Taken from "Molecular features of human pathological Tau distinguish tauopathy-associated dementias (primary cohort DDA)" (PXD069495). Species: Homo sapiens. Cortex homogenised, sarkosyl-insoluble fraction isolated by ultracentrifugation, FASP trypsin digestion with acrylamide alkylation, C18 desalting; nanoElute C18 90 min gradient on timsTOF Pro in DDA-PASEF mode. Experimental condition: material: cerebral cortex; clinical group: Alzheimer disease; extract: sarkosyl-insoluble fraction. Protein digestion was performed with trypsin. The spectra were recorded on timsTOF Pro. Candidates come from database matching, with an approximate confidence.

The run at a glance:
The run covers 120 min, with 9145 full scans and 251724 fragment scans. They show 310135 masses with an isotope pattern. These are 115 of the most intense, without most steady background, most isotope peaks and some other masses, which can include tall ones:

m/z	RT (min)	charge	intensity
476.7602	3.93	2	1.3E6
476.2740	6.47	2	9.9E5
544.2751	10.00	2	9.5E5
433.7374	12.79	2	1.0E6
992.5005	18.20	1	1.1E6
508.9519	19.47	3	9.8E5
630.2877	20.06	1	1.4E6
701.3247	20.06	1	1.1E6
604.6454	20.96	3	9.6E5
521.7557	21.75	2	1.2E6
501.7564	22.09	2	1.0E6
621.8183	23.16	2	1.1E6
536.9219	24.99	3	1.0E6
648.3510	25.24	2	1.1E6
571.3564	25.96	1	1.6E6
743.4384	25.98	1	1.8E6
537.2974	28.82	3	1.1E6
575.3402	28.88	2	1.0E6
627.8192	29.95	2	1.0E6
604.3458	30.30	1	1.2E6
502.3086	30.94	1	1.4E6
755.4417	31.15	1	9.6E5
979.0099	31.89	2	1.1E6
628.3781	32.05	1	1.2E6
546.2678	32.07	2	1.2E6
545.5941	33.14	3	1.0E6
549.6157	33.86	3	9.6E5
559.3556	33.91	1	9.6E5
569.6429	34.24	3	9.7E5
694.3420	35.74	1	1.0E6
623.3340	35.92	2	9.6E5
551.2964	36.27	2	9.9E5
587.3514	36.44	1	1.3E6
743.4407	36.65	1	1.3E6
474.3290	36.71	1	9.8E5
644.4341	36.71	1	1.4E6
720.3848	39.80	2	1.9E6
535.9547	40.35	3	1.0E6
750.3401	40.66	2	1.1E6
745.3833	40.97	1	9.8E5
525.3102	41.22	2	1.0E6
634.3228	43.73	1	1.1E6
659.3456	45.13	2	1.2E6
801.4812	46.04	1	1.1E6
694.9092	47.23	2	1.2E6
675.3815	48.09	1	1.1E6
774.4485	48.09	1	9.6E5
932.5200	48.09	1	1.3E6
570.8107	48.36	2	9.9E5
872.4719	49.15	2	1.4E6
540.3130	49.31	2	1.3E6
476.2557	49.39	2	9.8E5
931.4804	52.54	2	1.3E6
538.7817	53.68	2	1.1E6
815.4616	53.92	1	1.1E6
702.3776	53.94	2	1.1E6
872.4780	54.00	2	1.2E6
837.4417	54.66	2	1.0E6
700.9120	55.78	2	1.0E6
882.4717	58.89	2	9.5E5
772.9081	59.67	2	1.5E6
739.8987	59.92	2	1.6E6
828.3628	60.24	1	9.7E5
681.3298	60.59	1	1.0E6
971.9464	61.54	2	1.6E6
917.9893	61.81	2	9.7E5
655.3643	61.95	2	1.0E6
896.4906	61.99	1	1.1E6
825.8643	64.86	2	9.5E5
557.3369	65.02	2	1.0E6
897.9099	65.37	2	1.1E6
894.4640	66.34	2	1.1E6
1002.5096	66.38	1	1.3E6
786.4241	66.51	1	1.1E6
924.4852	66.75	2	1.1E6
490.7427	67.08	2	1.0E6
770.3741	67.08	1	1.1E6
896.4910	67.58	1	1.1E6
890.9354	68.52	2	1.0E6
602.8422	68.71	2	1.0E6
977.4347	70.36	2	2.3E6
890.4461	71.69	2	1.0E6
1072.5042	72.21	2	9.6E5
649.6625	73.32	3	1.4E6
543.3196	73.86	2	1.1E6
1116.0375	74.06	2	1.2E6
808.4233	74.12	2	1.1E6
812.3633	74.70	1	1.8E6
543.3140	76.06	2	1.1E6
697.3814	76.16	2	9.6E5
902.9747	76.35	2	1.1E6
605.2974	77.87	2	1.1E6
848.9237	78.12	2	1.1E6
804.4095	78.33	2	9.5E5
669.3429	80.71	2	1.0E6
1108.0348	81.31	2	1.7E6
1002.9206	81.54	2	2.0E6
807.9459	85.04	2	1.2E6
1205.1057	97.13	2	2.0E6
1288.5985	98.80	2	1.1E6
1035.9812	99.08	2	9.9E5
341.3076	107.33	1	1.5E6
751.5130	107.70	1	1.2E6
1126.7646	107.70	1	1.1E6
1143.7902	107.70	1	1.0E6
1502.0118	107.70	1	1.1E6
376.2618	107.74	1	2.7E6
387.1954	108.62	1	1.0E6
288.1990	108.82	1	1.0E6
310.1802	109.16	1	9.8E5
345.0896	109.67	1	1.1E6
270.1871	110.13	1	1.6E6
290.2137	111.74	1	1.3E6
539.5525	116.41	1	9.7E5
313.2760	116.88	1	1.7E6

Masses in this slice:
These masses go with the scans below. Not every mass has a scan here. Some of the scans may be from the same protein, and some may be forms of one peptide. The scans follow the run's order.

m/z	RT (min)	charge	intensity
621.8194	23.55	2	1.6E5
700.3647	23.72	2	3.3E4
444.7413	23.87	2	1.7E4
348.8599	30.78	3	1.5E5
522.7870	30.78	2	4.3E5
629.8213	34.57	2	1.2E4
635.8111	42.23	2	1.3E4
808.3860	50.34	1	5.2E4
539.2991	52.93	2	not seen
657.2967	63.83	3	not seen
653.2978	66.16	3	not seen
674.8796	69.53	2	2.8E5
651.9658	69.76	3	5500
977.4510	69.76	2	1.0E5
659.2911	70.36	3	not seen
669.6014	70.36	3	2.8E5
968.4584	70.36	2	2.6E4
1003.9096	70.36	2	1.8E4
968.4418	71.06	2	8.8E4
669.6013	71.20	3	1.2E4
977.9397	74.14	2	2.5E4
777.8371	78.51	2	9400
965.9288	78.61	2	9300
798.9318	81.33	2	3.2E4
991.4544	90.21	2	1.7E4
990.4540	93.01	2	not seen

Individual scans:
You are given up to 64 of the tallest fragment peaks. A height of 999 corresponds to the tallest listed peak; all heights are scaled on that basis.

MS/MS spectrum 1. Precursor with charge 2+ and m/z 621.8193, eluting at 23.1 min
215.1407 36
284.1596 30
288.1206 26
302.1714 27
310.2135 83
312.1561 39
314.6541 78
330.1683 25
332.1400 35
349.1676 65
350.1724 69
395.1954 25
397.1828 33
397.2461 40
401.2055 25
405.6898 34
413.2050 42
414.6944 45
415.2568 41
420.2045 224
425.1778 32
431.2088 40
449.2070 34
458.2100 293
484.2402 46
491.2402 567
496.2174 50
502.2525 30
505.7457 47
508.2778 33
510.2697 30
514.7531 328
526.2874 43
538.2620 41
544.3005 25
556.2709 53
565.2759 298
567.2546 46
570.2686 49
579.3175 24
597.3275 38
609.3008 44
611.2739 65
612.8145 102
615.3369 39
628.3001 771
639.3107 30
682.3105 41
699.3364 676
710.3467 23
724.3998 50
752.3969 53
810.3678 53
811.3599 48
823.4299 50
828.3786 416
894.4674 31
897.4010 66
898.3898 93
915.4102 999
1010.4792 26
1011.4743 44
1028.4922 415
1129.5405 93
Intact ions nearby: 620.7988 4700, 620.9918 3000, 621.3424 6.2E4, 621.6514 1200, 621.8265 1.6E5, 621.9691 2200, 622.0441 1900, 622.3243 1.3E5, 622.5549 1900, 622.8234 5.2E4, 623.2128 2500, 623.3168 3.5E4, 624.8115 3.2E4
Sequence: LTLSEAHAAC(+71.04)R
Conf.: very high
Could also be: none found
From: Hyaluronan and proteoglycan link protein 2 (HAPLN2, Q9GZV7)
What each peak is:
y2 349.17
y3 420.20
y4 491.24
y5 628.30
y5 2+ 314.65
y6 699.34
y6 2+ 350.17
y7 828.38
y7 2+ 414.69
y8 915.41
y8 2+ 458.21
y9 1028.49
y9 2+ 514.75
y10 1129.54
y10 2+ 565.28
b2 215.14
b4 415.26
b5 544.30
b6 615.34
b7 752.40
b8 823.43
b9 894.47
y2-NH3 332.14
y5-NH3 611.27
y6-NH3 682.31
y7-H2O 810.37
y7-NH3 811.36
y7-H2O 2+ 405.69
y8-H2O 897.40
y8-NH3 898.39
y8-H2O 2+ 449.21
y9-H2O 1010.48
y9-NH3 1011.47
y9-H2O 2+ 505.75
y10-H2O 2+ 556.27
b3-H2O 310.21
b4-H2O 397.25
b5-H2O 526.29
b6-H2O 597.33
a7 724.40
precursor-H2O 2+ 612.81
TLS-H2O internal 284.16
SEA internal 288.12
TLS internal 302.17
LSE-H2O internal 312.16
LSE internal 330.17
LSEA internal 401.21
SEAH internal 425.18

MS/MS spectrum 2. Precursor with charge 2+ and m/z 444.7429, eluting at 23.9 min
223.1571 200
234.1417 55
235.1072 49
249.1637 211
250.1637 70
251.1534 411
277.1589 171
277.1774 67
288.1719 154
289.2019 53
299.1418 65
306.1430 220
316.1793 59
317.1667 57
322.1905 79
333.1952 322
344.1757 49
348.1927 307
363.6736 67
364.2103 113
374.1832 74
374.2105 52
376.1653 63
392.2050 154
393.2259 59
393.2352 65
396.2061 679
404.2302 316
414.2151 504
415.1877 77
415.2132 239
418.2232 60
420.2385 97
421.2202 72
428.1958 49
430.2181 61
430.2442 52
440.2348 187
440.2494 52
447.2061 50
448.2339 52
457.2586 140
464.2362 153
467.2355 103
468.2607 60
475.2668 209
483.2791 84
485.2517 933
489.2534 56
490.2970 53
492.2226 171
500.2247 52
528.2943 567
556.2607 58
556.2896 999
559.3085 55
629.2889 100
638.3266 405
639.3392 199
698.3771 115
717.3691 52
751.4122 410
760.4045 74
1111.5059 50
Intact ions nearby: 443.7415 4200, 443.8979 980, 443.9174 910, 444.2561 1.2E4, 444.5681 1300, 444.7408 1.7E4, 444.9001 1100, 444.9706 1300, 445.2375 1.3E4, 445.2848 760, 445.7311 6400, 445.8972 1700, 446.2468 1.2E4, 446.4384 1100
Sequence: HLYAAWK
Conf.: very high
Could also be: none found
From: Hyaluronan and proteoglycan link protein 2 (HAPLN2, Q9GZV7)
What each peak is:
y2 333.20
y3 404.23
y4 475.27
y5 638.33
y6 751.41
b2 251.15
b3 414.22
b4 485.25
b5 556.29
y4-H2O 457.26
b3-H2O 396.21
a2 223.16
a5 528.29
YA internal 235.11
YAA internal 306.14
LYA internal 348.19
YAAW internal 492.22

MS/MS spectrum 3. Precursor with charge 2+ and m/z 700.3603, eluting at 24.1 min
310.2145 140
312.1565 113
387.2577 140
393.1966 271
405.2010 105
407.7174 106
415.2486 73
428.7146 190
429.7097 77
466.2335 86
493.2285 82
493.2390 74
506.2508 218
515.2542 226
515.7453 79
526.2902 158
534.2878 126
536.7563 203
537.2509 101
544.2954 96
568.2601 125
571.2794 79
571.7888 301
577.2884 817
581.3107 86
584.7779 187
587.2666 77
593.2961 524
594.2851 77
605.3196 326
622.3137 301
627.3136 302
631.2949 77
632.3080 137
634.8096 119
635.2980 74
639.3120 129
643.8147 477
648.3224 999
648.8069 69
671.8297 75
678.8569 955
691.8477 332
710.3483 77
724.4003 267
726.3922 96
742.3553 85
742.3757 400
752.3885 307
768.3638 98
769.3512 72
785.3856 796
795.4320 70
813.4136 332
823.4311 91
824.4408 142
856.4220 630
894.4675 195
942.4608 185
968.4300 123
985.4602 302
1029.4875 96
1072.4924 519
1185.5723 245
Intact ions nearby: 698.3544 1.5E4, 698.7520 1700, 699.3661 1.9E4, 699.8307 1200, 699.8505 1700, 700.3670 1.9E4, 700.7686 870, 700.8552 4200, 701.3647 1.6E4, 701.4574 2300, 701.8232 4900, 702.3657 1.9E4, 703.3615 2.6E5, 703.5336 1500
Against scan 1, the neutral mass is about 157.08 Da heavier. Recurring here: that scan's b4, b5, b7, b8 and b9. Shifted by that mass, divided by the ion's charge: that scan's y2 to 506.25 (y3 here), y3 to 577.29 (y4 here), y4 to 648.32 (y5 here), y5 to 785.39 (y6 here), y5 2+ to 393.20 (y6 2+ here).
Sequence: LTLSEAHAAC(+71.04)R(+0.98)R
Conf.: moderate
Could also be: LTLSEAHAAC(+71.04)RR(+0.98) [very low]
From: Hyaluronan and proteoglycan link protein 2 (HAPLN2, Q9GZV7)
What each peak is (first sequence):
y3 506.25
y4 577.29
y5 648.32
y6 785.39
y6 2+ 393.20
y7 856.42
y7 2+ 428.71
y8 985.46
y8 2+ 493.24
y9 1072.49
y9 2+ 536.76
y10 1185.57
y10 2+ 593.30
y11 2+ 643.81
b4 415.25
b5 544.30
b7 752.39
b8 823.43
b9 894.47
y5-NH3 631.29
y6-NH3 768.36
y8-NH3 968.43
y10-NH3 2+ 584.78
y11-H2O 2+ 634.81
y11-NH3 2+ 635.30
b3-H2O 310.21
b5-H2O 526.29
a4 387.26
a7 724.40
a8 795.43
precursor-NH3 2+ 691.85

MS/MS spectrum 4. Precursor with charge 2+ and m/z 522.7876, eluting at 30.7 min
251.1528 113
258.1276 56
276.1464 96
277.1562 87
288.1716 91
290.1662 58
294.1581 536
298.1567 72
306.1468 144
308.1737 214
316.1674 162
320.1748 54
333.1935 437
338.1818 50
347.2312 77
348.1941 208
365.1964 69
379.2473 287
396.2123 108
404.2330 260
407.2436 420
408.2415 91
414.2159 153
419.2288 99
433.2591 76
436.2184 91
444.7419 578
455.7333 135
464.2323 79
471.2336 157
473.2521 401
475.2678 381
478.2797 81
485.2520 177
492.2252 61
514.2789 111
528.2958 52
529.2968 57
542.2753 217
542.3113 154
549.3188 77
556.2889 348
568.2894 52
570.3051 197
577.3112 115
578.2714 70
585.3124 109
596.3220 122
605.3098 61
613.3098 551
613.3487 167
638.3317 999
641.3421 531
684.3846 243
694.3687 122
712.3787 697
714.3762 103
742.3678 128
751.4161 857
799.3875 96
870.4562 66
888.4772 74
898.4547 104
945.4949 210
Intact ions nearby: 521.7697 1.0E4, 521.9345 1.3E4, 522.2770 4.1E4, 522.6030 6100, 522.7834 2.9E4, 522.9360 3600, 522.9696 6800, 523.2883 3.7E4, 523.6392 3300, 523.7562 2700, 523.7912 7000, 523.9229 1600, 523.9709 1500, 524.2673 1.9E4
Compared with scan 2, the neutral mass is about 156.09 Da heavier. Shared peaks include that scan's y2, y3, y4, y5 and y6. Shifted by that mass: scan 2's b2 to 407.24 (b4 here), b3 to 570.31 (b5 here), b4 to 641.34 (b6 here), b5 to 712.38 (b7 here).
Sequence: VGHLYAAWK
Conf.: very high
Could also be: none found
From: Hyaluronan and proteoglycan link protein 2 (HAPLN2, Q9GZV7)
What each peak is:
y2 333.19
y3 404.23
y4 475.27
y5 638.33
y6 751.42
y7 888.48
y7 2+ 444.74
y8 945.49
y8 2+ 473.25
b3 294.16
b4 407.24
b5 570.31
b6 641.34
b7 712.38
b8 898.45
y2-NH3 316.17
b3-H2O 276.15
b7-H2O 694.37
a4 379.25
a5 542.31
a6 613.35
a7 684.38
HL internal 251.15
LY internal 277.16
YAA internal 306.15
GHL internal 308.17
LYA internal 348.19
HLY internal 414.22
LYAA internal 419.23
GHLY internal 471.23
HLYA internal 485.25
YAAW internal 492.23

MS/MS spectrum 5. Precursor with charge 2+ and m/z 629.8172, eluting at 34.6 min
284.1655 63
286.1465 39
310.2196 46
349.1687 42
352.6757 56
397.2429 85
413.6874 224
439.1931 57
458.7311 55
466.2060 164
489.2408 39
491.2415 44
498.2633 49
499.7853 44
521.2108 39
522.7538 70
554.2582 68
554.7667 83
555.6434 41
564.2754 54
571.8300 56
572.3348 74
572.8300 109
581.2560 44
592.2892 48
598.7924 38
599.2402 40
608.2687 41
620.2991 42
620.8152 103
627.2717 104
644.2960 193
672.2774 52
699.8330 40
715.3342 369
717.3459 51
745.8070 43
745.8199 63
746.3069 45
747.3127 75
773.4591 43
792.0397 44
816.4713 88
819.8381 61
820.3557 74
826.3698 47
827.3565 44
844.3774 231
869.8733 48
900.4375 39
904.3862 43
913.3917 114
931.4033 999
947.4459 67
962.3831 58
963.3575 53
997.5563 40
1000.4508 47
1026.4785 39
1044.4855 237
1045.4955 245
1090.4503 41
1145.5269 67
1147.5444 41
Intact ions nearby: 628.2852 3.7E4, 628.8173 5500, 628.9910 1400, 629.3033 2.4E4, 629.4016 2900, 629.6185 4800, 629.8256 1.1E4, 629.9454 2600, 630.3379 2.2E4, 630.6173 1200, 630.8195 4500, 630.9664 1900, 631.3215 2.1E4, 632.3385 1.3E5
Against scan 1, the neutral mass is about 16.00 Da heavier. Shared peaks include scan 1's y2 and y4. Moved by the same mass, divided by the ion's charge: that scan's y5 to 644.30, y6 to 715.33, y7 to 844.38, y8 to 931.40, y8 2+ to 466.21.
Sequence: LTLSEAH(+15.99)AAC(+71.04)R
Conf.: high
Could also be: none found
From: Hyaluronan and proteoglycan link protein 2 (HAPLN2, Q9GZV7)
What each peak is:
y2 349.17
y4 491.24
y5 644.30
y6 715.33
y7 844.38
y8 931.40
y8 2+ 466.21
y9 1044.49
y9 2+ 522.75
y10 1145.53
y5-NH3 627.27
y7-H2O 826.37
y7-NH3 827.36
y7-H2O 2+ 413.69
y8-H2O 913.39
y9-H2O 1026.48
y10-H2O 2+ 564.28
b4-H2O 397.24
precursor-H2O 2+ 620.82
y9 isotope 1045.50

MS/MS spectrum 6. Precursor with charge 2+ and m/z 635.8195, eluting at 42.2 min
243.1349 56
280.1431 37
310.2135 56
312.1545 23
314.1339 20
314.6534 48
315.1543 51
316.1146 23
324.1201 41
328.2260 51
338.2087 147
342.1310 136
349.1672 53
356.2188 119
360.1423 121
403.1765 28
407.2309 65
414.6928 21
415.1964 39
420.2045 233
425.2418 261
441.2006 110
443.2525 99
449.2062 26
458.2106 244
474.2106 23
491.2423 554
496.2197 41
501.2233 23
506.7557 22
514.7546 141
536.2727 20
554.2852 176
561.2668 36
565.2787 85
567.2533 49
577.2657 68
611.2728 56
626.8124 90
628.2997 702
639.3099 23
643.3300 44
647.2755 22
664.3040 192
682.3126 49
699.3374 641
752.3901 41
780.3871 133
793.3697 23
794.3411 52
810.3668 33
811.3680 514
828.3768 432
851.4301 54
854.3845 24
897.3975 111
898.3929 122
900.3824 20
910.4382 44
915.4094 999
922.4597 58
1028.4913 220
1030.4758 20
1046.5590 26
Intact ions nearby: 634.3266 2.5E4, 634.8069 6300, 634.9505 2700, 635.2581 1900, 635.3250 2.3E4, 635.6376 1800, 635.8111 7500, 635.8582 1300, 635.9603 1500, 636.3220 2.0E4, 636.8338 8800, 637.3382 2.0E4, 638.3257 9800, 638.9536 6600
Relative to scan 1, this peptide measures about 28.00 Da heavier. Recurring here: scan 1's y6, y7, y7 2+, y8, y8 2+, y9, y9 2+ and y10 2+. Shifted by that mass: scan 1's b2 to 243.13, b4 to 443.25, b6 to 643.33, b7 to 780.39, b8 to 851.43.
Sequence: (+27.99)-LTLSEAHAAC(+71.04)R
Conf.: high
Could also be: none found
From: Hyaluronan and proteoglycan link protein 2 (HAPLN2, Q9GZV7)
What each peak is:
y2 349.17
y3 420.20
y4 491.24
y5 628.30
y5 2+ 314.65
y6 699.34
y7 828.38
y7 2+ 414.69
y8 915.41
y8 2+ 458.21
y9 1028.49
y9 2+ 514.75
y10 2+ 565.28
b2 243.13
b3 356.22
b4 443.25
b6 643.33
b7 780.39
b8 851.43
b9 922.46
y3-NH3 403.18
y4-NH3 474.21
y5-NH3 611.27
y6-NH3 682.31
y7-H2O 810.37
y8-H2O 897.40
y8-NH3 898.39
y8-H2O 2+ 449.21
b3-H2O 338.21
b4-H2O 425.24
b5-H2O 554.29
a3 328.23
a7 752.39
precursor-H2O 2+ 626.81
AHA internal 280.14

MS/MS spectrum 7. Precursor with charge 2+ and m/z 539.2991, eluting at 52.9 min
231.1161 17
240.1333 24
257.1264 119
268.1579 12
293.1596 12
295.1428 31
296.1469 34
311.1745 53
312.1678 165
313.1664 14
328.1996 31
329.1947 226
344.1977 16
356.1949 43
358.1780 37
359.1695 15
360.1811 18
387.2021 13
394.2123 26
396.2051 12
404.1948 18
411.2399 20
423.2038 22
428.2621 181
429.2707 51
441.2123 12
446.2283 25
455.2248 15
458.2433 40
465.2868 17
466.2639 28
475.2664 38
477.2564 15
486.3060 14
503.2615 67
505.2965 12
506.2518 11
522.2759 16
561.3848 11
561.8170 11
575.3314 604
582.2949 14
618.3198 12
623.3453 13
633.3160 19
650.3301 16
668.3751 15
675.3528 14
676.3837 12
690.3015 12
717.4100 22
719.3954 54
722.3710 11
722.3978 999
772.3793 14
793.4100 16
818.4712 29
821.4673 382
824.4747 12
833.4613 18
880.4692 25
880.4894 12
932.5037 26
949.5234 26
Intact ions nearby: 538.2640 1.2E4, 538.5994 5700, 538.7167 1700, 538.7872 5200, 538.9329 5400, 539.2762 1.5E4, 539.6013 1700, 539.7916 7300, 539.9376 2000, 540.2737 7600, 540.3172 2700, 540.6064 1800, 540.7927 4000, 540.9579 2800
Sequence: AGQVFFVPGR
Conf.: very high
Could also be: none found
From: Hyaluronan and proteoglycan link protein 2 (HAPLN2, Q9GZV7)
What each peak is:
y3 329.19
y4 428.26
y5 575.33
y6 722.40
y7 821.47
y7 2+ 411.24
y8 949.52
y8 2+ 475.27
b3 257.13
b4 356.19
b5 503.26
b6 650.33
y3-NH3 312.17
y8-NH3 932.50
a4 328.20
FF internal 295.14
FVP internal 344.20
VFF internal 394.21

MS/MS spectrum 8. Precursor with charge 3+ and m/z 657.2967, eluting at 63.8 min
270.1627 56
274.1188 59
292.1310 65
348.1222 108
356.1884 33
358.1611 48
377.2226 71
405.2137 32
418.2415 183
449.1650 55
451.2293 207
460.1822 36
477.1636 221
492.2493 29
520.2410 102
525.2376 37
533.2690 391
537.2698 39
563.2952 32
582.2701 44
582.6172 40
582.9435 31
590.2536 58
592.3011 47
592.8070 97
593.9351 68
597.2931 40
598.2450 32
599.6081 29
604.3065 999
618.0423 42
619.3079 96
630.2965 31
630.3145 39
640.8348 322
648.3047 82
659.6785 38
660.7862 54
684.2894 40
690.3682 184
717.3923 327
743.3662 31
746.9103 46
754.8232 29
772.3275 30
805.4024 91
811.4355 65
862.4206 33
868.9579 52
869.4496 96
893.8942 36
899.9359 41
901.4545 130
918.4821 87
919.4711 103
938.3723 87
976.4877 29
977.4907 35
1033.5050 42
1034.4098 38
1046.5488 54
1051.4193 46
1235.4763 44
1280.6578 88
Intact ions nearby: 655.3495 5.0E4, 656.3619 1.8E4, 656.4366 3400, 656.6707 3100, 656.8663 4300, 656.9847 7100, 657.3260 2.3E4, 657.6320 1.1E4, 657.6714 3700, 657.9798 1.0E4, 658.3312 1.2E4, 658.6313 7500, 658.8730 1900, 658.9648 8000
Sequence: FSGLDQC(+71.04)DGGW(+15.99)LADGSVR
Conf.: high
Could also be: none found
From: Hyaluronan and proteoglycan link protein 2 (HAPLN2, Q9GZV7)
What each peak is:
y4 418.24
y5 533.27
y6 604.31
y7 717.39
y8 919.47
y9 976.49
y10 1033.51
b3 292.13
b4 405.21
b5 520.24
b6 648.30
b10 1051.42
y8-H2O 901.45
y8-H2O 2+ 451.23
b3-H2O 274.12
b6-H2O 630.30
b11-H2O 1235.48
a4 377.22
a5 492.25
y9 isotope 977.49

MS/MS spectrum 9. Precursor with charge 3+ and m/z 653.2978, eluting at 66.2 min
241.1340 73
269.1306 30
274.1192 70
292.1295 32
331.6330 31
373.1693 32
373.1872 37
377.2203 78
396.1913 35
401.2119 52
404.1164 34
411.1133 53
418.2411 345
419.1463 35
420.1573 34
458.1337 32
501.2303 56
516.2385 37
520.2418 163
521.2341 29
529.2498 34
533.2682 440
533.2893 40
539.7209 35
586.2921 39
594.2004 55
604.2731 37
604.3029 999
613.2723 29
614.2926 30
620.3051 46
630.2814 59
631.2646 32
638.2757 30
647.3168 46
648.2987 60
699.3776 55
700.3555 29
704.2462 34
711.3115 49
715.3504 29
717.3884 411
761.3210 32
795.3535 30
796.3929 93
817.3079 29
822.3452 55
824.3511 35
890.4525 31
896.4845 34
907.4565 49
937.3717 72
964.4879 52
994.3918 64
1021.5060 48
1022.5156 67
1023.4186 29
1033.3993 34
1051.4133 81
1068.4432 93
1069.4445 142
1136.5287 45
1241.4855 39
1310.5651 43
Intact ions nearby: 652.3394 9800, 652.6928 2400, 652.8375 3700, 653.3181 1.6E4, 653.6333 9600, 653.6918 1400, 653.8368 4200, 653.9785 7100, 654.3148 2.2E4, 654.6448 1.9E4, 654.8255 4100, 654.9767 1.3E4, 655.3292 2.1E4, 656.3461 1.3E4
Against scan 8, this peptide measures about 12.00 Da lighter. Shared peaks include scan 8's b3, b5, b6, b10, y4, y5, y6 and y7. Shifted by that mass: scan 8's y8 to 907.46, y9 to 964.49, y10 to 1021.51.
Sequence: FSGLDQC(+71.04)DGGW(+3.99)LADGSVR
Conf.: high
Could also be: none found
From: Hyaluronan and proteoglycan link protein 2 (HAPLN2, Q9GZV7)
What each peak is:
y4 418.24
y5 533.27
y6 604.30
y7 717.39
y8 907.46
y9 964.49
y10 1021.51
y11 1136.53
y17 3+ 604.27
b3 292.13
b5 520.24
b6 648.30
b7 822.35
b8 937.37
b9 994.39
b10 1051.41
b11 1241.49
y4-NH3 401.21
y5-NH3 516.24
y6-H2O 586.29
y7-H2O 699.38
y7-NH3 700.36
y13-NH3 2+ 711.31
b3-H2O 274.12
b10-H2O 1033.40
a6 620.31
a10 1023.42
SGLD internal 373.17

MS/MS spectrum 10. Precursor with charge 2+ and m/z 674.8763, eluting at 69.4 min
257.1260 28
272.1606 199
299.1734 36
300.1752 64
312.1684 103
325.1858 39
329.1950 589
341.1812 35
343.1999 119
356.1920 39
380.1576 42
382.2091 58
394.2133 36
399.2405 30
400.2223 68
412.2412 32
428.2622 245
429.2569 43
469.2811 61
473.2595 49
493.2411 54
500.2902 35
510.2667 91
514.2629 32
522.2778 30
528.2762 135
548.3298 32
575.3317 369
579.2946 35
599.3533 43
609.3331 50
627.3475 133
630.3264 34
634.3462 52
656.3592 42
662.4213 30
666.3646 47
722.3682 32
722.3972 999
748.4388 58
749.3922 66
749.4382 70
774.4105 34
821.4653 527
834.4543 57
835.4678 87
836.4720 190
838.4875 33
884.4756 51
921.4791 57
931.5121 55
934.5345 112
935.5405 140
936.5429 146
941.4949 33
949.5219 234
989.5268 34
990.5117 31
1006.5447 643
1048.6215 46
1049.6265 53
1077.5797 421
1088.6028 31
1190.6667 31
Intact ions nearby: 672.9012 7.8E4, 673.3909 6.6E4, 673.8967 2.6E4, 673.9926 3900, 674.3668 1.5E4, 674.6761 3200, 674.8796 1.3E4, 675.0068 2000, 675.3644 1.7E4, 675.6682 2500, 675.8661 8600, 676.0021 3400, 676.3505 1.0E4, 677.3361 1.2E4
Against scan 7, the neutral mass is about 271.15 Da heavier. The peaks in common include scan 7's y3, y4, y5, y6, y7 and y8. Shifted by that mass: scan 7's b3 to 528.28 (b6 here), b4 to 627.35 (b7 here), b5 to 774.41 (b8 here), b6 to 921.48 (b9 here).
Sequence: SALAGQVFFVPGR
Conf.: very high
Could also be: none found
From: Hyaluronan and proteoglycan link protein 2 (HAPLN2, Q9GZV7)
What each peak is:
y3 329.20
y4 428.26
y5 575.33
y6 722.40
y7 821.47
y8 949.52
y9 1006.54
y10 1077.58
y11 1190.67
b3 272.16
b4 343.20
b5 400.22
b6 528.28
b7 627.35
b8 774.41
b9 921.48
y3-NH3 312.17
y9-NH3 989.53
b4-H2O 325.19
b5-H2O 382.21
b6-H2O 510.27
b7-H2O 609.33
a7 599.35
precursor-NH3 2+ 666.36
AGQ internal 257.13
AGQV internal 356.19
VFF internal 394.21

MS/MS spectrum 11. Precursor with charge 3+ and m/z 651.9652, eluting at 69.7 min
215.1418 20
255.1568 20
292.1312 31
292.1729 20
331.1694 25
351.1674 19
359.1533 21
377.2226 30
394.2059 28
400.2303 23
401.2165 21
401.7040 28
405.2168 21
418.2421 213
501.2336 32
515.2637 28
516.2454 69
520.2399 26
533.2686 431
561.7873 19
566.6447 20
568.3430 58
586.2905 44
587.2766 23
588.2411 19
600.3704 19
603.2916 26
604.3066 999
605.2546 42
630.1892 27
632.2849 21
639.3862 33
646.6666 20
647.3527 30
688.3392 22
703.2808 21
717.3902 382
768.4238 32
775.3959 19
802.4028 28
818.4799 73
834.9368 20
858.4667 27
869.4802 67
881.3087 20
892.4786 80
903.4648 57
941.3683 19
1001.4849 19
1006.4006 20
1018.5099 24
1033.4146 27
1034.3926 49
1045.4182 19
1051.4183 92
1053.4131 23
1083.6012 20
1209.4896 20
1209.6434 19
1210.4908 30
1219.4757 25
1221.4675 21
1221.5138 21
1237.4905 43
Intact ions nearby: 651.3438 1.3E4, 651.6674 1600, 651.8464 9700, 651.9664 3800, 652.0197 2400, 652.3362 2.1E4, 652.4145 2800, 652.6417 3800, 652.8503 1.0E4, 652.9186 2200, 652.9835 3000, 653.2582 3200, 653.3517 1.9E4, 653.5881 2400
Relative to scan 9, the neutral mass is about 4.00 Da lighter. Recurring here: scan 9's b3, b5, b10, y4, y5, y6 and y7. Shifted by that mass: scan 9's b11 to 1237.49, y8 to 903.46.
Sequence: FSGLDQC(+71.04)DGGWLADGSVR
Conf.: high
Could also be: none found
From: Hyaluronan and proteoglycan link protein 2 (HAPLN2, Q9GZV7)
What each peak is:
y4 418.24
y5 533.27
y6 604.31
y7 717.39
y8 903.46
b3 292.13
b4 405.22
b5 520.24
b10 1051.42
b11 1237.49
y4-H2O 400.23
y4-NH3 401.22
y5-H2O 515.26
y5-NH3 516.25
y6-H2O 586.29
y6-NH3 587.28
b10-H2O 1033.41
b10-NH3 1034.39
b11-H2O 1219.48

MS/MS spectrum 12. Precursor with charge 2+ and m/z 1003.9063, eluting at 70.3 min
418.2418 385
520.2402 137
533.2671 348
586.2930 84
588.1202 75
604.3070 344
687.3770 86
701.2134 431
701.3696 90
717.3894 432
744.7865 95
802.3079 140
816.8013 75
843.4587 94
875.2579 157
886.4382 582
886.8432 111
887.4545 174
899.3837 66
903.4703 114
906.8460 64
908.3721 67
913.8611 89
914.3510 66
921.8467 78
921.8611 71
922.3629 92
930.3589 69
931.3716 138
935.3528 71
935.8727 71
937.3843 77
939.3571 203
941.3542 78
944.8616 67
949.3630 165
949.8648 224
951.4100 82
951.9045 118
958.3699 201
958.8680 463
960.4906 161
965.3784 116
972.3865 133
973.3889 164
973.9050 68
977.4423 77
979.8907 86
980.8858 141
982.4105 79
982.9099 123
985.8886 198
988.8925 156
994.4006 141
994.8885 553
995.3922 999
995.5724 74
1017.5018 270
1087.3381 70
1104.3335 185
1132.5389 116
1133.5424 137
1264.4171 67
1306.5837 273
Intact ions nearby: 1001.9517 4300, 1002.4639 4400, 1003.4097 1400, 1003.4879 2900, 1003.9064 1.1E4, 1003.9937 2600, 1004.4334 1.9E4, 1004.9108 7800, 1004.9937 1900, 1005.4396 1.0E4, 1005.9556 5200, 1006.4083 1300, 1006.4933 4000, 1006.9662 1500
Against scan 11, the neutral mass is about 52.92 Da heavier. Shared peaks include scan 11's y4, y5, y6, y7 and y8. Moved by the same mass: that scan's b10 to 1104.33.
Sequence: FSGLDQC(+71.04)DGGWLADGSVR with an iron(III) ion in place of three protons (+52.911 Da); the site is not settled
Conf.: high
Could also be: none found
From: Hyaluronan and proteoglycan link protein 2 (HAPLN2, Q9GZV7)
What each peak is:
y4 418.24
y5 533.27
y6 604.31
y7 717.39
y8 903.47
y9 960.49
y10 1017.50
y11 1132.54
y12 1306.58
y16 2+ 886.84
y17 2+ 930.36
b6 701.21
b7 875.26
b10 1104.33
y6-H2O 586.29
y8-NH3 886.44
y17-NH3 2+ 921.85
precursor-H2O 2+ 994.89
precursor-NH3 2+ 995.39
y11 isotope 1133.54

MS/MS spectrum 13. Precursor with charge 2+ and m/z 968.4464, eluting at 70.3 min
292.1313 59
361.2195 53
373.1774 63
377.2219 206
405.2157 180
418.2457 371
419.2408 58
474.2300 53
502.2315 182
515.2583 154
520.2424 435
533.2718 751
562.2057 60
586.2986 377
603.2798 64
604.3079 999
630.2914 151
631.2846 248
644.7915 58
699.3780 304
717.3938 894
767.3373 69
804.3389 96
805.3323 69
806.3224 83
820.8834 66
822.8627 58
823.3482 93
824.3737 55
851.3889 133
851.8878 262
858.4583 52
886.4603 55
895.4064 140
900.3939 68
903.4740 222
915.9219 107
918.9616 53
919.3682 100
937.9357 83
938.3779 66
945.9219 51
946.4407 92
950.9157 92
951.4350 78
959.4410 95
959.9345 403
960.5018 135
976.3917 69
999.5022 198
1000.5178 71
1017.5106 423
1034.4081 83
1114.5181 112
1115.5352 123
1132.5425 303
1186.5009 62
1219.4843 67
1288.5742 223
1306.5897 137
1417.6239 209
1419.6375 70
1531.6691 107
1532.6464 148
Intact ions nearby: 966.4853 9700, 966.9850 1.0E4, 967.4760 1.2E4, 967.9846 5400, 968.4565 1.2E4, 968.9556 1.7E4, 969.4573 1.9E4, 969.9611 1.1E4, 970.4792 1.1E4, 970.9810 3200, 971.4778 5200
Sequence: no confident match

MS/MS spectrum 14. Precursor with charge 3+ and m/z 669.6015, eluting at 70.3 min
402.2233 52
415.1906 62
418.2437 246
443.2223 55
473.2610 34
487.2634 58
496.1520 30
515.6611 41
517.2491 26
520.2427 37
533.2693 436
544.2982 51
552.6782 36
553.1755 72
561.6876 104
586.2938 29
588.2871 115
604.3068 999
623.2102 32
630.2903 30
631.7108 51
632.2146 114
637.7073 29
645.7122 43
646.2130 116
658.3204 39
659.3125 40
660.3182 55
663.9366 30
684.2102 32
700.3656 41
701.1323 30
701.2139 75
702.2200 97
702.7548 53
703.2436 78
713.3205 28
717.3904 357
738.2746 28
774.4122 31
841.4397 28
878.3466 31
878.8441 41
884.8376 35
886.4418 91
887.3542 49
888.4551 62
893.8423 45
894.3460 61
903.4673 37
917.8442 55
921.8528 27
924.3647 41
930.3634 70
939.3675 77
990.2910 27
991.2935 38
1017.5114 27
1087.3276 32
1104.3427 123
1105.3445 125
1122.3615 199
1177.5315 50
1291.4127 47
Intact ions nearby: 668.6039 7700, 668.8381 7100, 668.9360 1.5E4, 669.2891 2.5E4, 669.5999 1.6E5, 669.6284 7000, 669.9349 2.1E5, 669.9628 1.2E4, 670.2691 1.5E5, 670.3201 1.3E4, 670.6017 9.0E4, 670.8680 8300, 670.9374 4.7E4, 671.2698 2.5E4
Sequence: FSGLDQC(+71.04)DGGWLADGSVR, carrying an iron(III) ion in place of three protons (+52.911 Da) at an undetermined site
Conf.: low
Could also be: none found
From: Hyaluronan and proteoglycan link protein 2 (HAPLN2, Q9GZV7), if the peptide is right
What each peak is:
y4 418.24
y5 533.27
y6 604.31
y7 717.39
y8 903.47
y10 1017.51
y17 2+ 930.36
b6 701.21
b8 990.29
b10 1104.34
y6-H2O 586.29
y7-NH3 700.37
y8-NH3 886.44
y16-NH3 2+ 878.35
y17-NH3 2+ 921.85
precursor-NH3 3+ 663.94
y16-NH3 2+ isotope 878.84
b10 isotope 1105.34

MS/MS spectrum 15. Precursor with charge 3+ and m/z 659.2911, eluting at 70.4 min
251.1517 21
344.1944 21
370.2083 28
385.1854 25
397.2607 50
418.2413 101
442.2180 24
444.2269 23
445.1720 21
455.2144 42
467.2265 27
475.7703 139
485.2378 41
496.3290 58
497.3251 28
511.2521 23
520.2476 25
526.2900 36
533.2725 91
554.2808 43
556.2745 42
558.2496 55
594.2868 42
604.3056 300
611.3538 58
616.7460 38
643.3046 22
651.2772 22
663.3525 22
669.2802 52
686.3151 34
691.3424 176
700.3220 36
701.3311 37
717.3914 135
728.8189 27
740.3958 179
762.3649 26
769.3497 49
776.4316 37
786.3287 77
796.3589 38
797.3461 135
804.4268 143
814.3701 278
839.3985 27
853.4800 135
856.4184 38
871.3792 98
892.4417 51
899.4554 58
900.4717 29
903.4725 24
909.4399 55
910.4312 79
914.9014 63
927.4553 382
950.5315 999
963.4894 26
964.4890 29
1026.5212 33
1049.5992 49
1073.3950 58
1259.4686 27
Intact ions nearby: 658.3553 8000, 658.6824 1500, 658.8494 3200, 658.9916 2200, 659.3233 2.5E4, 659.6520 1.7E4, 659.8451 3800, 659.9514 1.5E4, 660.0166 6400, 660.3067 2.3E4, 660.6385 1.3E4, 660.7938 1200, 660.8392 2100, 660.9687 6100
Against scan 11, this peptide measures about 21.98 Da heavier. Recurring here: that scan's b5, y4, y5, y6, y7 and y8. Shifted by that mass: scan 11's b10 to 1073.40, b11 to 1259.47.
Sequence: FSGLDQC(+71.04)DGGWLADGSVR, carrying a sodium ion in place of a proton (+21.982 Da) at an undetermined site
Conf.: high
Could also be: none found
From: Hyaluronan and proteoglycan link protein 2 (HAPLN2, Q9GZV7)
What each peak is:
y4 418.24
y5 533.27
y6 604.31
y7 717.39
y8 903.47
y13 2+ 728.82
y14 2+ 786.33
y16 2+ 871.38
y17 2+ 914.90
b5 520.25
b10 1073.40
b11 1259.47
y3-NH3 344.19

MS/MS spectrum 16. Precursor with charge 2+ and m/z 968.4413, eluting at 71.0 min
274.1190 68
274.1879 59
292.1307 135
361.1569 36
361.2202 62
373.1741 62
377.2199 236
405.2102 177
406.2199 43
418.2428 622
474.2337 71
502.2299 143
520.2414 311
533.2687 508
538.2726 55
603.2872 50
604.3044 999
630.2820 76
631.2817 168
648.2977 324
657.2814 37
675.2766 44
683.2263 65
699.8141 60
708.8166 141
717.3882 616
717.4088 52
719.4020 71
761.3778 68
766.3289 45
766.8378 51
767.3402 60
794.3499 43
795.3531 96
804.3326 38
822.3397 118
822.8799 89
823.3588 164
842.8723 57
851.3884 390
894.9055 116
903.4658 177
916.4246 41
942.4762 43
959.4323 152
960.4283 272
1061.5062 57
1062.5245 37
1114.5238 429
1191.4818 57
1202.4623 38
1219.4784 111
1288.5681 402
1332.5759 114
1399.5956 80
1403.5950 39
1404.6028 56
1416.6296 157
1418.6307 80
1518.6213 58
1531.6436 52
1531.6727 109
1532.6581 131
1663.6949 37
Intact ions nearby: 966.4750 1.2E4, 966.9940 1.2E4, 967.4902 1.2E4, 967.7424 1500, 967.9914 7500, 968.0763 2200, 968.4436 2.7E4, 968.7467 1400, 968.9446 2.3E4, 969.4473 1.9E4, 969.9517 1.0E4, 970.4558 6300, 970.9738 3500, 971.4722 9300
Against scan 11, this peptide measures about 18.01 Da lighter. Shared peaks include that scan's b3, b4, b5, y4, y5, y6, y7 and y8. Moved by the same mass: scan 11's b11 to 1219.48.
Sequence: FSGLDQC(+71.04)D(-18.01)GGWLADGSVR
Conf.: moderate
Could also be: none found
From: Hyaluronan and proteoglycan link protein 2 (HAPLN2, Q9GZV7), if the peptide is right
What each peak is:
y2 274.19
y3 361.22
y4 418.24
y5 533.27
y6 604.30
y7 717.39
y8 903.47
y11 1114.52
y12 1288.57
y13 1416.63
y13 2+ 708.82
y14 1531.67
y14 2+ 766.33
y15 2+ 822.88
y16 2+ 851.39
y17 2+ 894.91
b3 292.13
b4 405.21
b5 520.24
b6 648.30
b7 822.34
b11 1219.48
b12 1332.58
b13 1403.60
b14 1518.62
y9-H2O 942.48
y13-NH3 1399.60
y13-H2O 2+ 699.81
y16-NH3 2+ 842.87
b3-H2O 274.12
b5-H2O 502.23
b6-H2O 630.28
b6-NH3 631.28
b7-H2O 804.33
b11-NH3 1202.46
a4 377.22
a7 794.35
a11 1191.48
precursor-H2O 2+ 959.43
SGLD internal 373.17
b13 isotope 1404.60

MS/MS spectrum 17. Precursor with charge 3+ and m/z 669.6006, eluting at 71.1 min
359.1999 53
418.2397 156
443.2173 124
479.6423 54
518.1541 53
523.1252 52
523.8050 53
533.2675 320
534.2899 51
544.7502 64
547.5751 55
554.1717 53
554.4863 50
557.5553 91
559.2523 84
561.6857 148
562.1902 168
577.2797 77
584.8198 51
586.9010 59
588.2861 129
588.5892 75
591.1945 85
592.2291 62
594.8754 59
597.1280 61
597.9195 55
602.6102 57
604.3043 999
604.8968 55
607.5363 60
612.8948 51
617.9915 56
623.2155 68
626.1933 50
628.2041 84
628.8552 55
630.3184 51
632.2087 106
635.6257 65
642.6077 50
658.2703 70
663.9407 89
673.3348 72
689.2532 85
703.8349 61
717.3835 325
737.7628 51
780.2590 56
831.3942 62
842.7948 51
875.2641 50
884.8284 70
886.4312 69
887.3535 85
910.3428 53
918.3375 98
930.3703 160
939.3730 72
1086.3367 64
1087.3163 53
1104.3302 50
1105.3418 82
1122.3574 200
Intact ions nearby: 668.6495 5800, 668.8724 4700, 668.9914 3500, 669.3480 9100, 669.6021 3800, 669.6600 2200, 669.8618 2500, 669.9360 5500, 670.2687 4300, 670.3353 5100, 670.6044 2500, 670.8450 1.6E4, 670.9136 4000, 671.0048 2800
Sequence: FSGLDQC(+71.04)DGGWLADGSVR with an iron(III) ion in place of three protons (+52.911 Da); the site is not settled
Conf.: low
Could also be: none found
From: Hyaluronan and proteoglycan link protein 2 (HAPLN2, Q9GZV7), if the peptide is right
What each peak is:
y4 418.24
y5 533.27
y6 604.30
y7 717.38
y7 2+ 359.20
y17 2+ 930.37
b7 875.26
b10 1104.33
y8-NH3 886.43
b10-H2O 1086.34
b10-NH3 1087.32

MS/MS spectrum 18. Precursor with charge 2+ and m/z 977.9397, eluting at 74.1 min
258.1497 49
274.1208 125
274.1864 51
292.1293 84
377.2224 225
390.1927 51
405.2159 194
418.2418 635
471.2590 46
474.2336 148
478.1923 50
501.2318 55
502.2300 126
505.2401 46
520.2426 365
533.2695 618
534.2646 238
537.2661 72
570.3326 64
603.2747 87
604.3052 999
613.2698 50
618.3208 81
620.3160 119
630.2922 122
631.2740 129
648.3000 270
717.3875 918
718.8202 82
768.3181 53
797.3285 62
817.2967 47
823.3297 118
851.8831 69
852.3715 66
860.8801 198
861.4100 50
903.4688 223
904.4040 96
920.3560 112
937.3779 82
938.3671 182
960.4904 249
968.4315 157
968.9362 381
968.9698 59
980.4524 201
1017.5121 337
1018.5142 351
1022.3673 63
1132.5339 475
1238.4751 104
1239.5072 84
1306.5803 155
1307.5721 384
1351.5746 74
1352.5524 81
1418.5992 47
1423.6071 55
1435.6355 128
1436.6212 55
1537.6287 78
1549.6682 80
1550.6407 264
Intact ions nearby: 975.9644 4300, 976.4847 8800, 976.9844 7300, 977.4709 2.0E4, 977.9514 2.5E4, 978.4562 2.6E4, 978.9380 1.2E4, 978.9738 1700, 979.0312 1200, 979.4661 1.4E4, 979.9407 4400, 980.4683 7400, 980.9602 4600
Relative to scan 11, this peptide measures about 0.99 Da heavier. Recurring here: that scan's b3, b4, b5, y4, y5, y6, y7 and y8. Moved by the same mass: scan 11's b11 to 1238.48.
Sequence: FSGLDQ(+0.98)C(+71.04)DGGWLADGSVR
Conf.: very high
Could also be: none found
From: Hyaluronan and proteoglycan link protein 2 (HAPLN2, Q9GZV7)
What each peak is:
y2 274.19
y4 418.24
y5 533.27
y6 604.31
y7 717.39
y8 903.47
y9 960.49
y10 1017.51
y11 1132.53
y12 1306.58
y13 1435.64
y14 1550.64
y16 2+ 860.88
y17 2+ 904.40
b3 292.13
b4 405.22
b5 520.24
b7 823.33
b8 938.37
b11 1238.48
b12 1351.57
b14 1537.63
y13-NH3 1418.60
y16-H2O 2+ 851.88
y16-NH3 2+ 852.37
b3-H2O 274.12
b5-H2O 502.23
b6-H2O 631.27
b8-H2O 920.36
precursor-H2O 2+ 968.94
y10 isotope 1018.51

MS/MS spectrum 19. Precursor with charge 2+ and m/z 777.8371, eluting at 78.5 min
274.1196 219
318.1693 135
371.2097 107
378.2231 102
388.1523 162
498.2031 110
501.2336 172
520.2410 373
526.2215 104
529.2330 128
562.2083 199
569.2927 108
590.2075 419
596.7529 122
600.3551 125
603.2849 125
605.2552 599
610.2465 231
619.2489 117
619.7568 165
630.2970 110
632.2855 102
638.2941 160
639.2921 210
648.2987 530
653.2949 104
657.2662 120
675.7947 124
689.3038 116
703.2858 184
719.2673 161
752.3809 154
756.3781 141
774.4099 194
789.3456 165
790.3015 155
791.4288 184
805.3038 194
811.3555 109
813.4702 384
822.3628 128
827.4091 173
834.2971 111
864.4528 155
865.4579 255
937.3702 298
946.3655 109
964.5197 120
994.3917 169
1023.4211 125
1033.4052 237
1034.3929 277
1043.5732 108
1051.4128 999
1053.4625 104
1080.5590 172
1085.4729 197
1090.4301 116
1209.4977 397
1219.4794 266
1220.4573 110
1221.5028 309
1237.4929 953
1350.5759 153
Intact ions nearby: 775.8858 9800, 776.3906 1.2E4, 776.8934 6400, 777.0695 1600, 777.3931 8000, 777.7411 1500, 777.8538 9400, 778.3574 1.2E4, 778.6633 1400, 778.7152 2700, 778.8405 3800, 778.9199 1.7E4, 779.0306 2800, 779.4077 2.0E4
Against scan 11, the neutral mass is about 399.21 Da lighter. Recurring here: scan 11's b5, b10 and b11. Moved by the same mass: scan 11's y7 to 318.17 (y3 here).
Sequence: FSGLDQC(+71.04)DGGWLAD
Conf.: very high
Could also be: none found
From: Hyaluronan and proteoglycan link protein 2 (HAPLN2, Q9GZV7)
What each peak is:
y3 318.17
b5 520.24
b6 648.30
b8 937.37
b9 994.39
b10 1051.41
b11 1237.49
b12 1350.58
b3-H2O 274.12
b10-H2O 1033.41
b10-NH3 1034.39
b11-H2O 1219.48
b11-NH3 1220.46
a10 1023.42
a11 1209.50
WLA internal 371.21

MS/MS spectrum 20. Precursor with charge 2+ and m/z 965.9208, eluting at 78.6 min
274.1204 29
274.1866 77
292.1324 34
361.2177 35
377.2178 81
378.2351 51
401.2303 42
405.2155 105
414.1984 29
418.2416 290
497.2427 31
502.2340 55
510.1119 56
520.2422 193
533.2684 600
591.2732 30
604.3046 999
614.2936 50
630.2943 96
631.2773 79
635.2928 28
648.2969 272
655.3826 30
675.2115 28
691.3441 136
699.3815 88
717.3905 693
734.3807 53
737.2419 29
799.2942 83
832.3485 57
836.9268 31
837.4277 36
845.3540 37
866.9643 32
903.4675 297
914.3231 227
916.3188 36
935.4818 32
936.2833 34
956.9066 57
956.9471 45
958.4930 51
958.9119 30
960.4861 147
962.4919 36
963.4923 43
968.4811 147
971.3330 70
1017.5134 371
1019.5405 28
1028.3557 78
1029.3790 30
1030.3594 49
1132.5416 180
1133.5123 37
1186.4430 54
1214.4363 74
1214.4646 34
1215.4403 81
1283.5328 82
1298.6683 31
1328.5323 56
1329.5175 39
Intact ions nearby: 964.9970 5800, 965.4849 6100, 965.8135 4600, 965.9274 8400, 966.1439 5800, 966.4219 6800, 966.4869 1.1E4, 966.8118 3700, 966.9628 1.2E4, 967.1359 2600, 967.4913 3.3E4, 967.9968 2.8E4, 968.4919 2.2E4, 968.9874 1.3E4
Relative to scan 11, this peptide measures about 23.05 Da lighter. The peaks in common include that scan's b3, b4, b5, y4, y5, y6, y7 and y8. Moved by the same mass: that scan's b10 to 1028.36, b11 to 1214.44.
Sequence: FSGLDQC(+47.98)DGGWLADGSVR
Conf.: high
Could also be: none found
From: Hyaluronan and proteoglycan link protein 2 (HAPLN2, Q9GZV7)
What each peak is:
y2 274.19
y3 361.22
y4 418.24
y5 533.27
y6 604.30
y7 717.39
y8 903.47
y9 960.49
y10 1017.51
y11 1132.54
y12 1283.53
b3 292.13
b4 405.22
b5 520.24
b6 648.30
b7 799.29
b8 914.32
b9 971.33
b10 1028.36
b11 1214.44
y7-H2O 699.38
b3-H2O 274.12
b5-H2O 502.23
b6-H2O 630.29
b6-NH3 631.28
a4 377.22
a11 1186.44
precursor-H2O 2+ 956.91
GLDQ internal 414.20
DQC(+47.98)D internal 510.11
b11 isotope 1215.44

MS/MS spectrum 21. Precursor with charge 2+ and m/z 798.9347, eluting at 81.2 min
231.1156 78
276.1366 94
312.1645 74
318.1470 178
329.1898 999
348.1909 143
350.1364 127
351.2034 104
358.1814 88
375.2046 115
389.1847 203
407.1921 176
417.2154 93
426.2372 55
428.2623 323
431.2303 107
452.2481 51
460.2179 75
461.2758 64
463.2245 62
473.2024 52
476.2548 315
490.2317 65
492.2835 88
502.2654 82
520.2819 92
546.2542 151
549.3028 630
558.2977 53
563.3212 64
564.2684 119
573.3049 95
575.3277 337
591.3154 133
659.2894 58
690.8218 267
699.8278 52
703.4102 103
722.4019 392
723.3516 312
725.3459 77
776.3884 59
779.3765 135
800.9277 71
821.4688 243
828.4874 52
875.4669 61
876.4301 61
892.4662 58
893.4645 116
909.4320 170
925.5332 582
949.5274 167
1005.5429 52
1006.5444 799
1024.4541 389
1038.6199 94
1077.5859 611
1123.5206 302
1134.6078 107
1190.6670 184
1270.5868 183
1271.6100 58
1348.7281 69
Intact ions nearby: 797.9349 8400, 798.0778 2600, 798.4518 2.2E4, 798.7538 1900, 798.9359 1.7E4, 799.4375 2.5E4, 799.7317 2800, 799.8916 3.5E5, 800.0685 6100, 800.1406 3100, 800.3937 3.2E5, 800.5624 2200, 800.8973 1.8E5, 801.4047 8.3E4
Compared with scan 10, the neutral mass is about 248.12 Da heavier. The peaks in common include scan 10's y4, y5, y6, y7, y8, y9, y10 and y11. Shifted by that mass: scan 10's b3 to 520.28 (b5 here), b4 to 591.32 (b6 here), b6 to 776.39 (b8 here), b7 to 875.47 (b9 here).
Sequence: FTSALAGQVFFVPGR
Conf.: very high
Could also be: none found
From: Hyaluronan and proteoglycan link protein 2 (HAPLN2, Q9GZV7)
What each peak is:
y3 329.19
y4 428.26
y5 575.33
y6 722.40
y7 821.47
y8 949.53
y9 1006.54
y10 1077.59
y11 1190.67
y13 1348.73
b4 407.19
b5 520.28
b6 591.32
b8 776.39
b9 875.47
y3-NH3 312.16
y5-NH3 558.30
b2-H2O 231.12
b3-H2O 318.15
b4-H2O 389.18
b5-H2O 502.27
b6-H2O 573.30
a5 492.28
a6 563.32
QVF internal 375.20

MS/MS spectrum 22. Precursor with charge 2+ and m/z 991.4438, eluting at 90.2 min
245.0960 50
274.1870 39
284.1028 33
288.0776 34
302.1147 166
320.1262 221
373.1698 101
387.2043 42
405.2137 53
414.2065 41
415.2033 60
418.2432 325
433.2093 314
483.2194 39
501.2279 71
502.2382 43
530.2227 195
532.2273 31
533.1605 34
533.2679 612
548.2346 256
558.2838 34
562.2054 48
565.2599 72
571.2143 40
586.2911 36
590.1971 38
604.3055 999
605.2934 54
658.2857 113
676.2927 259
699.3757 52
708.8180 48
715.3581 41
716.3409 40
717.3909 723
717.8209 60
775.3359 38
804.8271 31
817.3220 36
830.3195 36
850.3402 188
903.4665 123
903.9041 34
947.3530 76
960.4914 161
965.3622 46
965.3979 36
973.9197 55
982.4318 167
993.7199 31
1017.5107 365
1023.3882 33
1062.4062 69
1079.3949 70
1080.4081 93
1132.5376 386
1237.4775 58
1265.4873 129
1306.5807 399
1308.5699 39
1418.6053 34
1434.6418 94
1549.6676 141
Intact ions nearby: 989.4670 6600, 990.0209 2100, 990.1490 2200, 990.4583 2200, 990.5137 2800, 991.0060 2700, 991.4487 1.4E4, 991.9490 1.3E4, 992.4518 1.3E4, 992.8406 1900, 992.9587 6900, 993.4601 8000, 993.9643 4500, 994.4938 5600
Against scan 11, this peptide measures about 28.00 Da heavier. Shared peaks include scan 11's y4, y5, y6, y7 and y8. Shifted by that mass: that scan's b3 to 320.13, b4 to 433.21, b5 to 548.23, b11 to 1265.49.
Sequence: (+27.99)-FSGLDQC(+71.04)DGGWLADGSVR
Conf.: moderate
Could also be: FS(+27.99)GLDQC(+71.04)DGGWLADGSVR [very low]
From: Hyaluronan and proteoglycan link protein 2 (HAPLN2, Q9GZV7)
What each peak is (first sequence):
y2 274.19
y4 418.24
y5 533.27
y6 604.31
y7 717.39
y8 903.47
y9 960.49
y10 1017.51
y11 1132.54
y12 1306.58
y13 1434.64
y13 2+ 717.82
y14 1549.67
y14 2+ 775.34
y17 2+ 903.90
b3 320.13
b4 433.21
b5 548.23
b6 676.29
b7 850.34
b8 965.36
b11 1265.49
y6-H2O 586.29
y7-H2O 699.38
y13-H2O 2+ 708.82
b2-H2O 245.10
b3-H2O 302.11
b4-H2O 415.20
b5-H2O 530.22
b6-H2O 658.29
b8-H2O 947.35
a4 405.21
precursor-H2O 2+ 982.43
SGLD internal 373.17

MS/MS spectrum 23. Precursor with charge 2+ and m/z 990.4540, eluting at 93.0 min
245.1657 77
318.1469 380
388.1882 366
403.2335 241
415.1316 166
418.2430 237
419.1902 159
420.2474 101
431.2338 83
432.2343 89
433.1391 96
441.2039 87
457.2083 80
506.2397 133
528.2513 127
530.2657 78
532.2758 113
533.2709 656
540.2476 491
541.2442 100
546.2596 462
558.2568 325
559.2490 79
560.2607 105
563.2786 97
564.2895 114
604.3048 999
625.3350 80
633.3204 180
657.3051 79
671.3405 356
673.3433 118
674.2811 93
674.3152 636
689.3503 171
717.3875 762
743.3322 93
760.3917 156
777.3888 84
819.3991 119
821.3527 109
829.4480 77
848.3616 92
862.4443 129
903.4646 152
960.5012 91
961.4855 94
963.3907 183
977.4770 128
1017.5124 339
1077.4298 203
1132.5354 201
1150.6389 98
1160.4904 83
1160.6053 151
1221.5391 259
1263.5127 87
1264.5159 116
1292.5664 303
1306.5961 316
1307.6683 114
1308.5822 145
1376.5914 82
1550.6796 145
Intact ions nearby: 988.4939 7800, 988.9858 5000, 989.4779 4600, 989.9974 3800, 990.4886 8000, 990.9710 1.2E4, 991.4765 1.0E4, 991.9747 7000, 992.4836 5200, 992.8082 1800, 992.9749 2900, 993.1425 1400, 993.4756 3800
Against scan 11, the neutral mass is about 26.02 Da heavier. Shared peaks include scan 11's y4, y5, y6, y7 and y8. Shifted by that mass: scan 11's b3 to 318.15, b4 to 431.23, b5 to 546.26, b10 to 1077.43, b11 to 1263.51.
Sequence: (+26.02)-FSGLDQC(+71.04)DGGWLADGSVR
Conf.: high
Could also be: none found
From: Hyaluronan and proteoglycan link protein 2 (HAPLN2, Q9GZV7)
What each peak is:
y4 418.24
y5 533.27
y6 604.30
y7 717.39
y8 903.46
y9 960.50
y10 1017.51
y11 1132.54
y12 1306.60
b3 318.15
b4 431.23
b5 546.26
b6 674.32
b7 848.36
b8 963.39
b10 1077.43
b11 1263.51
b12 1376.59
y11-NH3 2+ 558.26
b5-H2O 528.25
a4 403.23
b11 isotope 1264.52

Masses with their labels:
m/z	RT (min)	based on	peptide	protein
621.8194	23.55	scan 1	LTLSEAHAAC(+71.04)R	HAPLN2
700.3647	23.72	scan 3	LTLSEAHAAC(+71.04)R(+0.98)R (site uncertain)	HAPLN2
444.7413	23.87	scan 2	HLYAAWK	HAPLN2
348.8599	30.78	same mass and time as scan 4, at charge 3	VGHLYAAWK	HAPLN2
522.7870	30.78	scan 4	VGHLYAAWK	HAPLN2
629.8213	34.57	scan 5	LTLSEAH(+15.99)AAC(+71.04)R	HAPLN2
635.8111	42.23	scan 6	(+27.99)-LTLSEAHAAC(+71.04)R	HAPLN2
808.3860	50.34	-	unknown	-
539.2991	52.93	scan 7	AGQVFFVPGR	HAPLN2
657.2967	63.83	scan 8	FSGLDQC(+71.04)DGGW(+15.99)LADGSVR	HAPLN2
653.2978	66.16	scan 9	FSGLDQC(+71.04)DGGW(+3.99)LADGSVR	HAPLN2
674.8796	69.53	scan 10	SALAGQVFFVPGR	HAPLN2
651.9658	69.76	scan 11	FSGLDQC(+71.04)DGGWLADGSVR	HAPLN2
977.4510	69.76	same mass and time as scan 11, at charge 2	FSGLDQC(+71.04)DGGWLADGSVR	HAPLN2
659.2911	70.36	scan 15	FSGLDQC(+71.04)DGGWLADGSVR with a sodium ion in place of a proton (+21.982 Da) (unlocalised)	HAPLN2
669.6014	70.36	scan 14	FSGLDQC(+71.04)DGGWLADGSVR, carrying an iron(III) ion in place of three protons (+52.911 Da) at an undetermined site (only a guess)	HAPLN2, if the peptide is right
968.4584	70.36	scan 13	unknown	-
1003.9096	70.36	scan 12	FSGLDQC(+71.04)DGGWLADGSVR and an iron(III) ion in place of three protons (+52.911 Da), position not fixed by the fragments	HAPLN2
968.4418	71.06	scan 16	FSGLDQC(+71.04)D(-18.01)GGWLADGSVR (uncertain)	HAPLN2, if the peptide is right
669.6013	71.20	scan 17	FSGLDQC(+71.04)DGGWLADGSVR plus an iron(III) ion in place of three protons (+52.911 Da), site not determined (only a guess)	HAPLN2, if the peptide is right
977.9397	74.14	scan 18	FSGLDQ(+0.98)C(+71.04)DGGWLADGSVR	HAPLN2
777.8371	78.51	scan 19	FSGLDQC(+71.04)DGGWLAD	HAPLN2
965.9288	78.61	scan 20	FSGLDQC(+47.98)DGGWLADGSVR	HAPLN2
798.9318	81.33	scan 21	FTSALAGQVFFVPGR	HAPLN2
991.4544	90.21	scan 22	(+27.99)-FSGLDQC(+71.04)DGGWLADGSVR (site uncertain)	HAPLN2
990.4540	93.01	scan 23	(+26.02)-FSGLDQC(+71.04)DGGWLADGSVR	HAPLN2

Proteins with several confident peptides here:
- Scans 1, 2, 3, 4, 5, 6, 7, 8, 9, 10, 11, 12, 15, 18, 19, 20, 21, 22 and 23: 9 peptides of Hyaluronan and proteoglycan link protein 2 (HAPLN2, Q9GZV7). These scans cover residues 241-267 and 275-301 of its 340 residues. Scans 14, 16 and 17 may belong here too.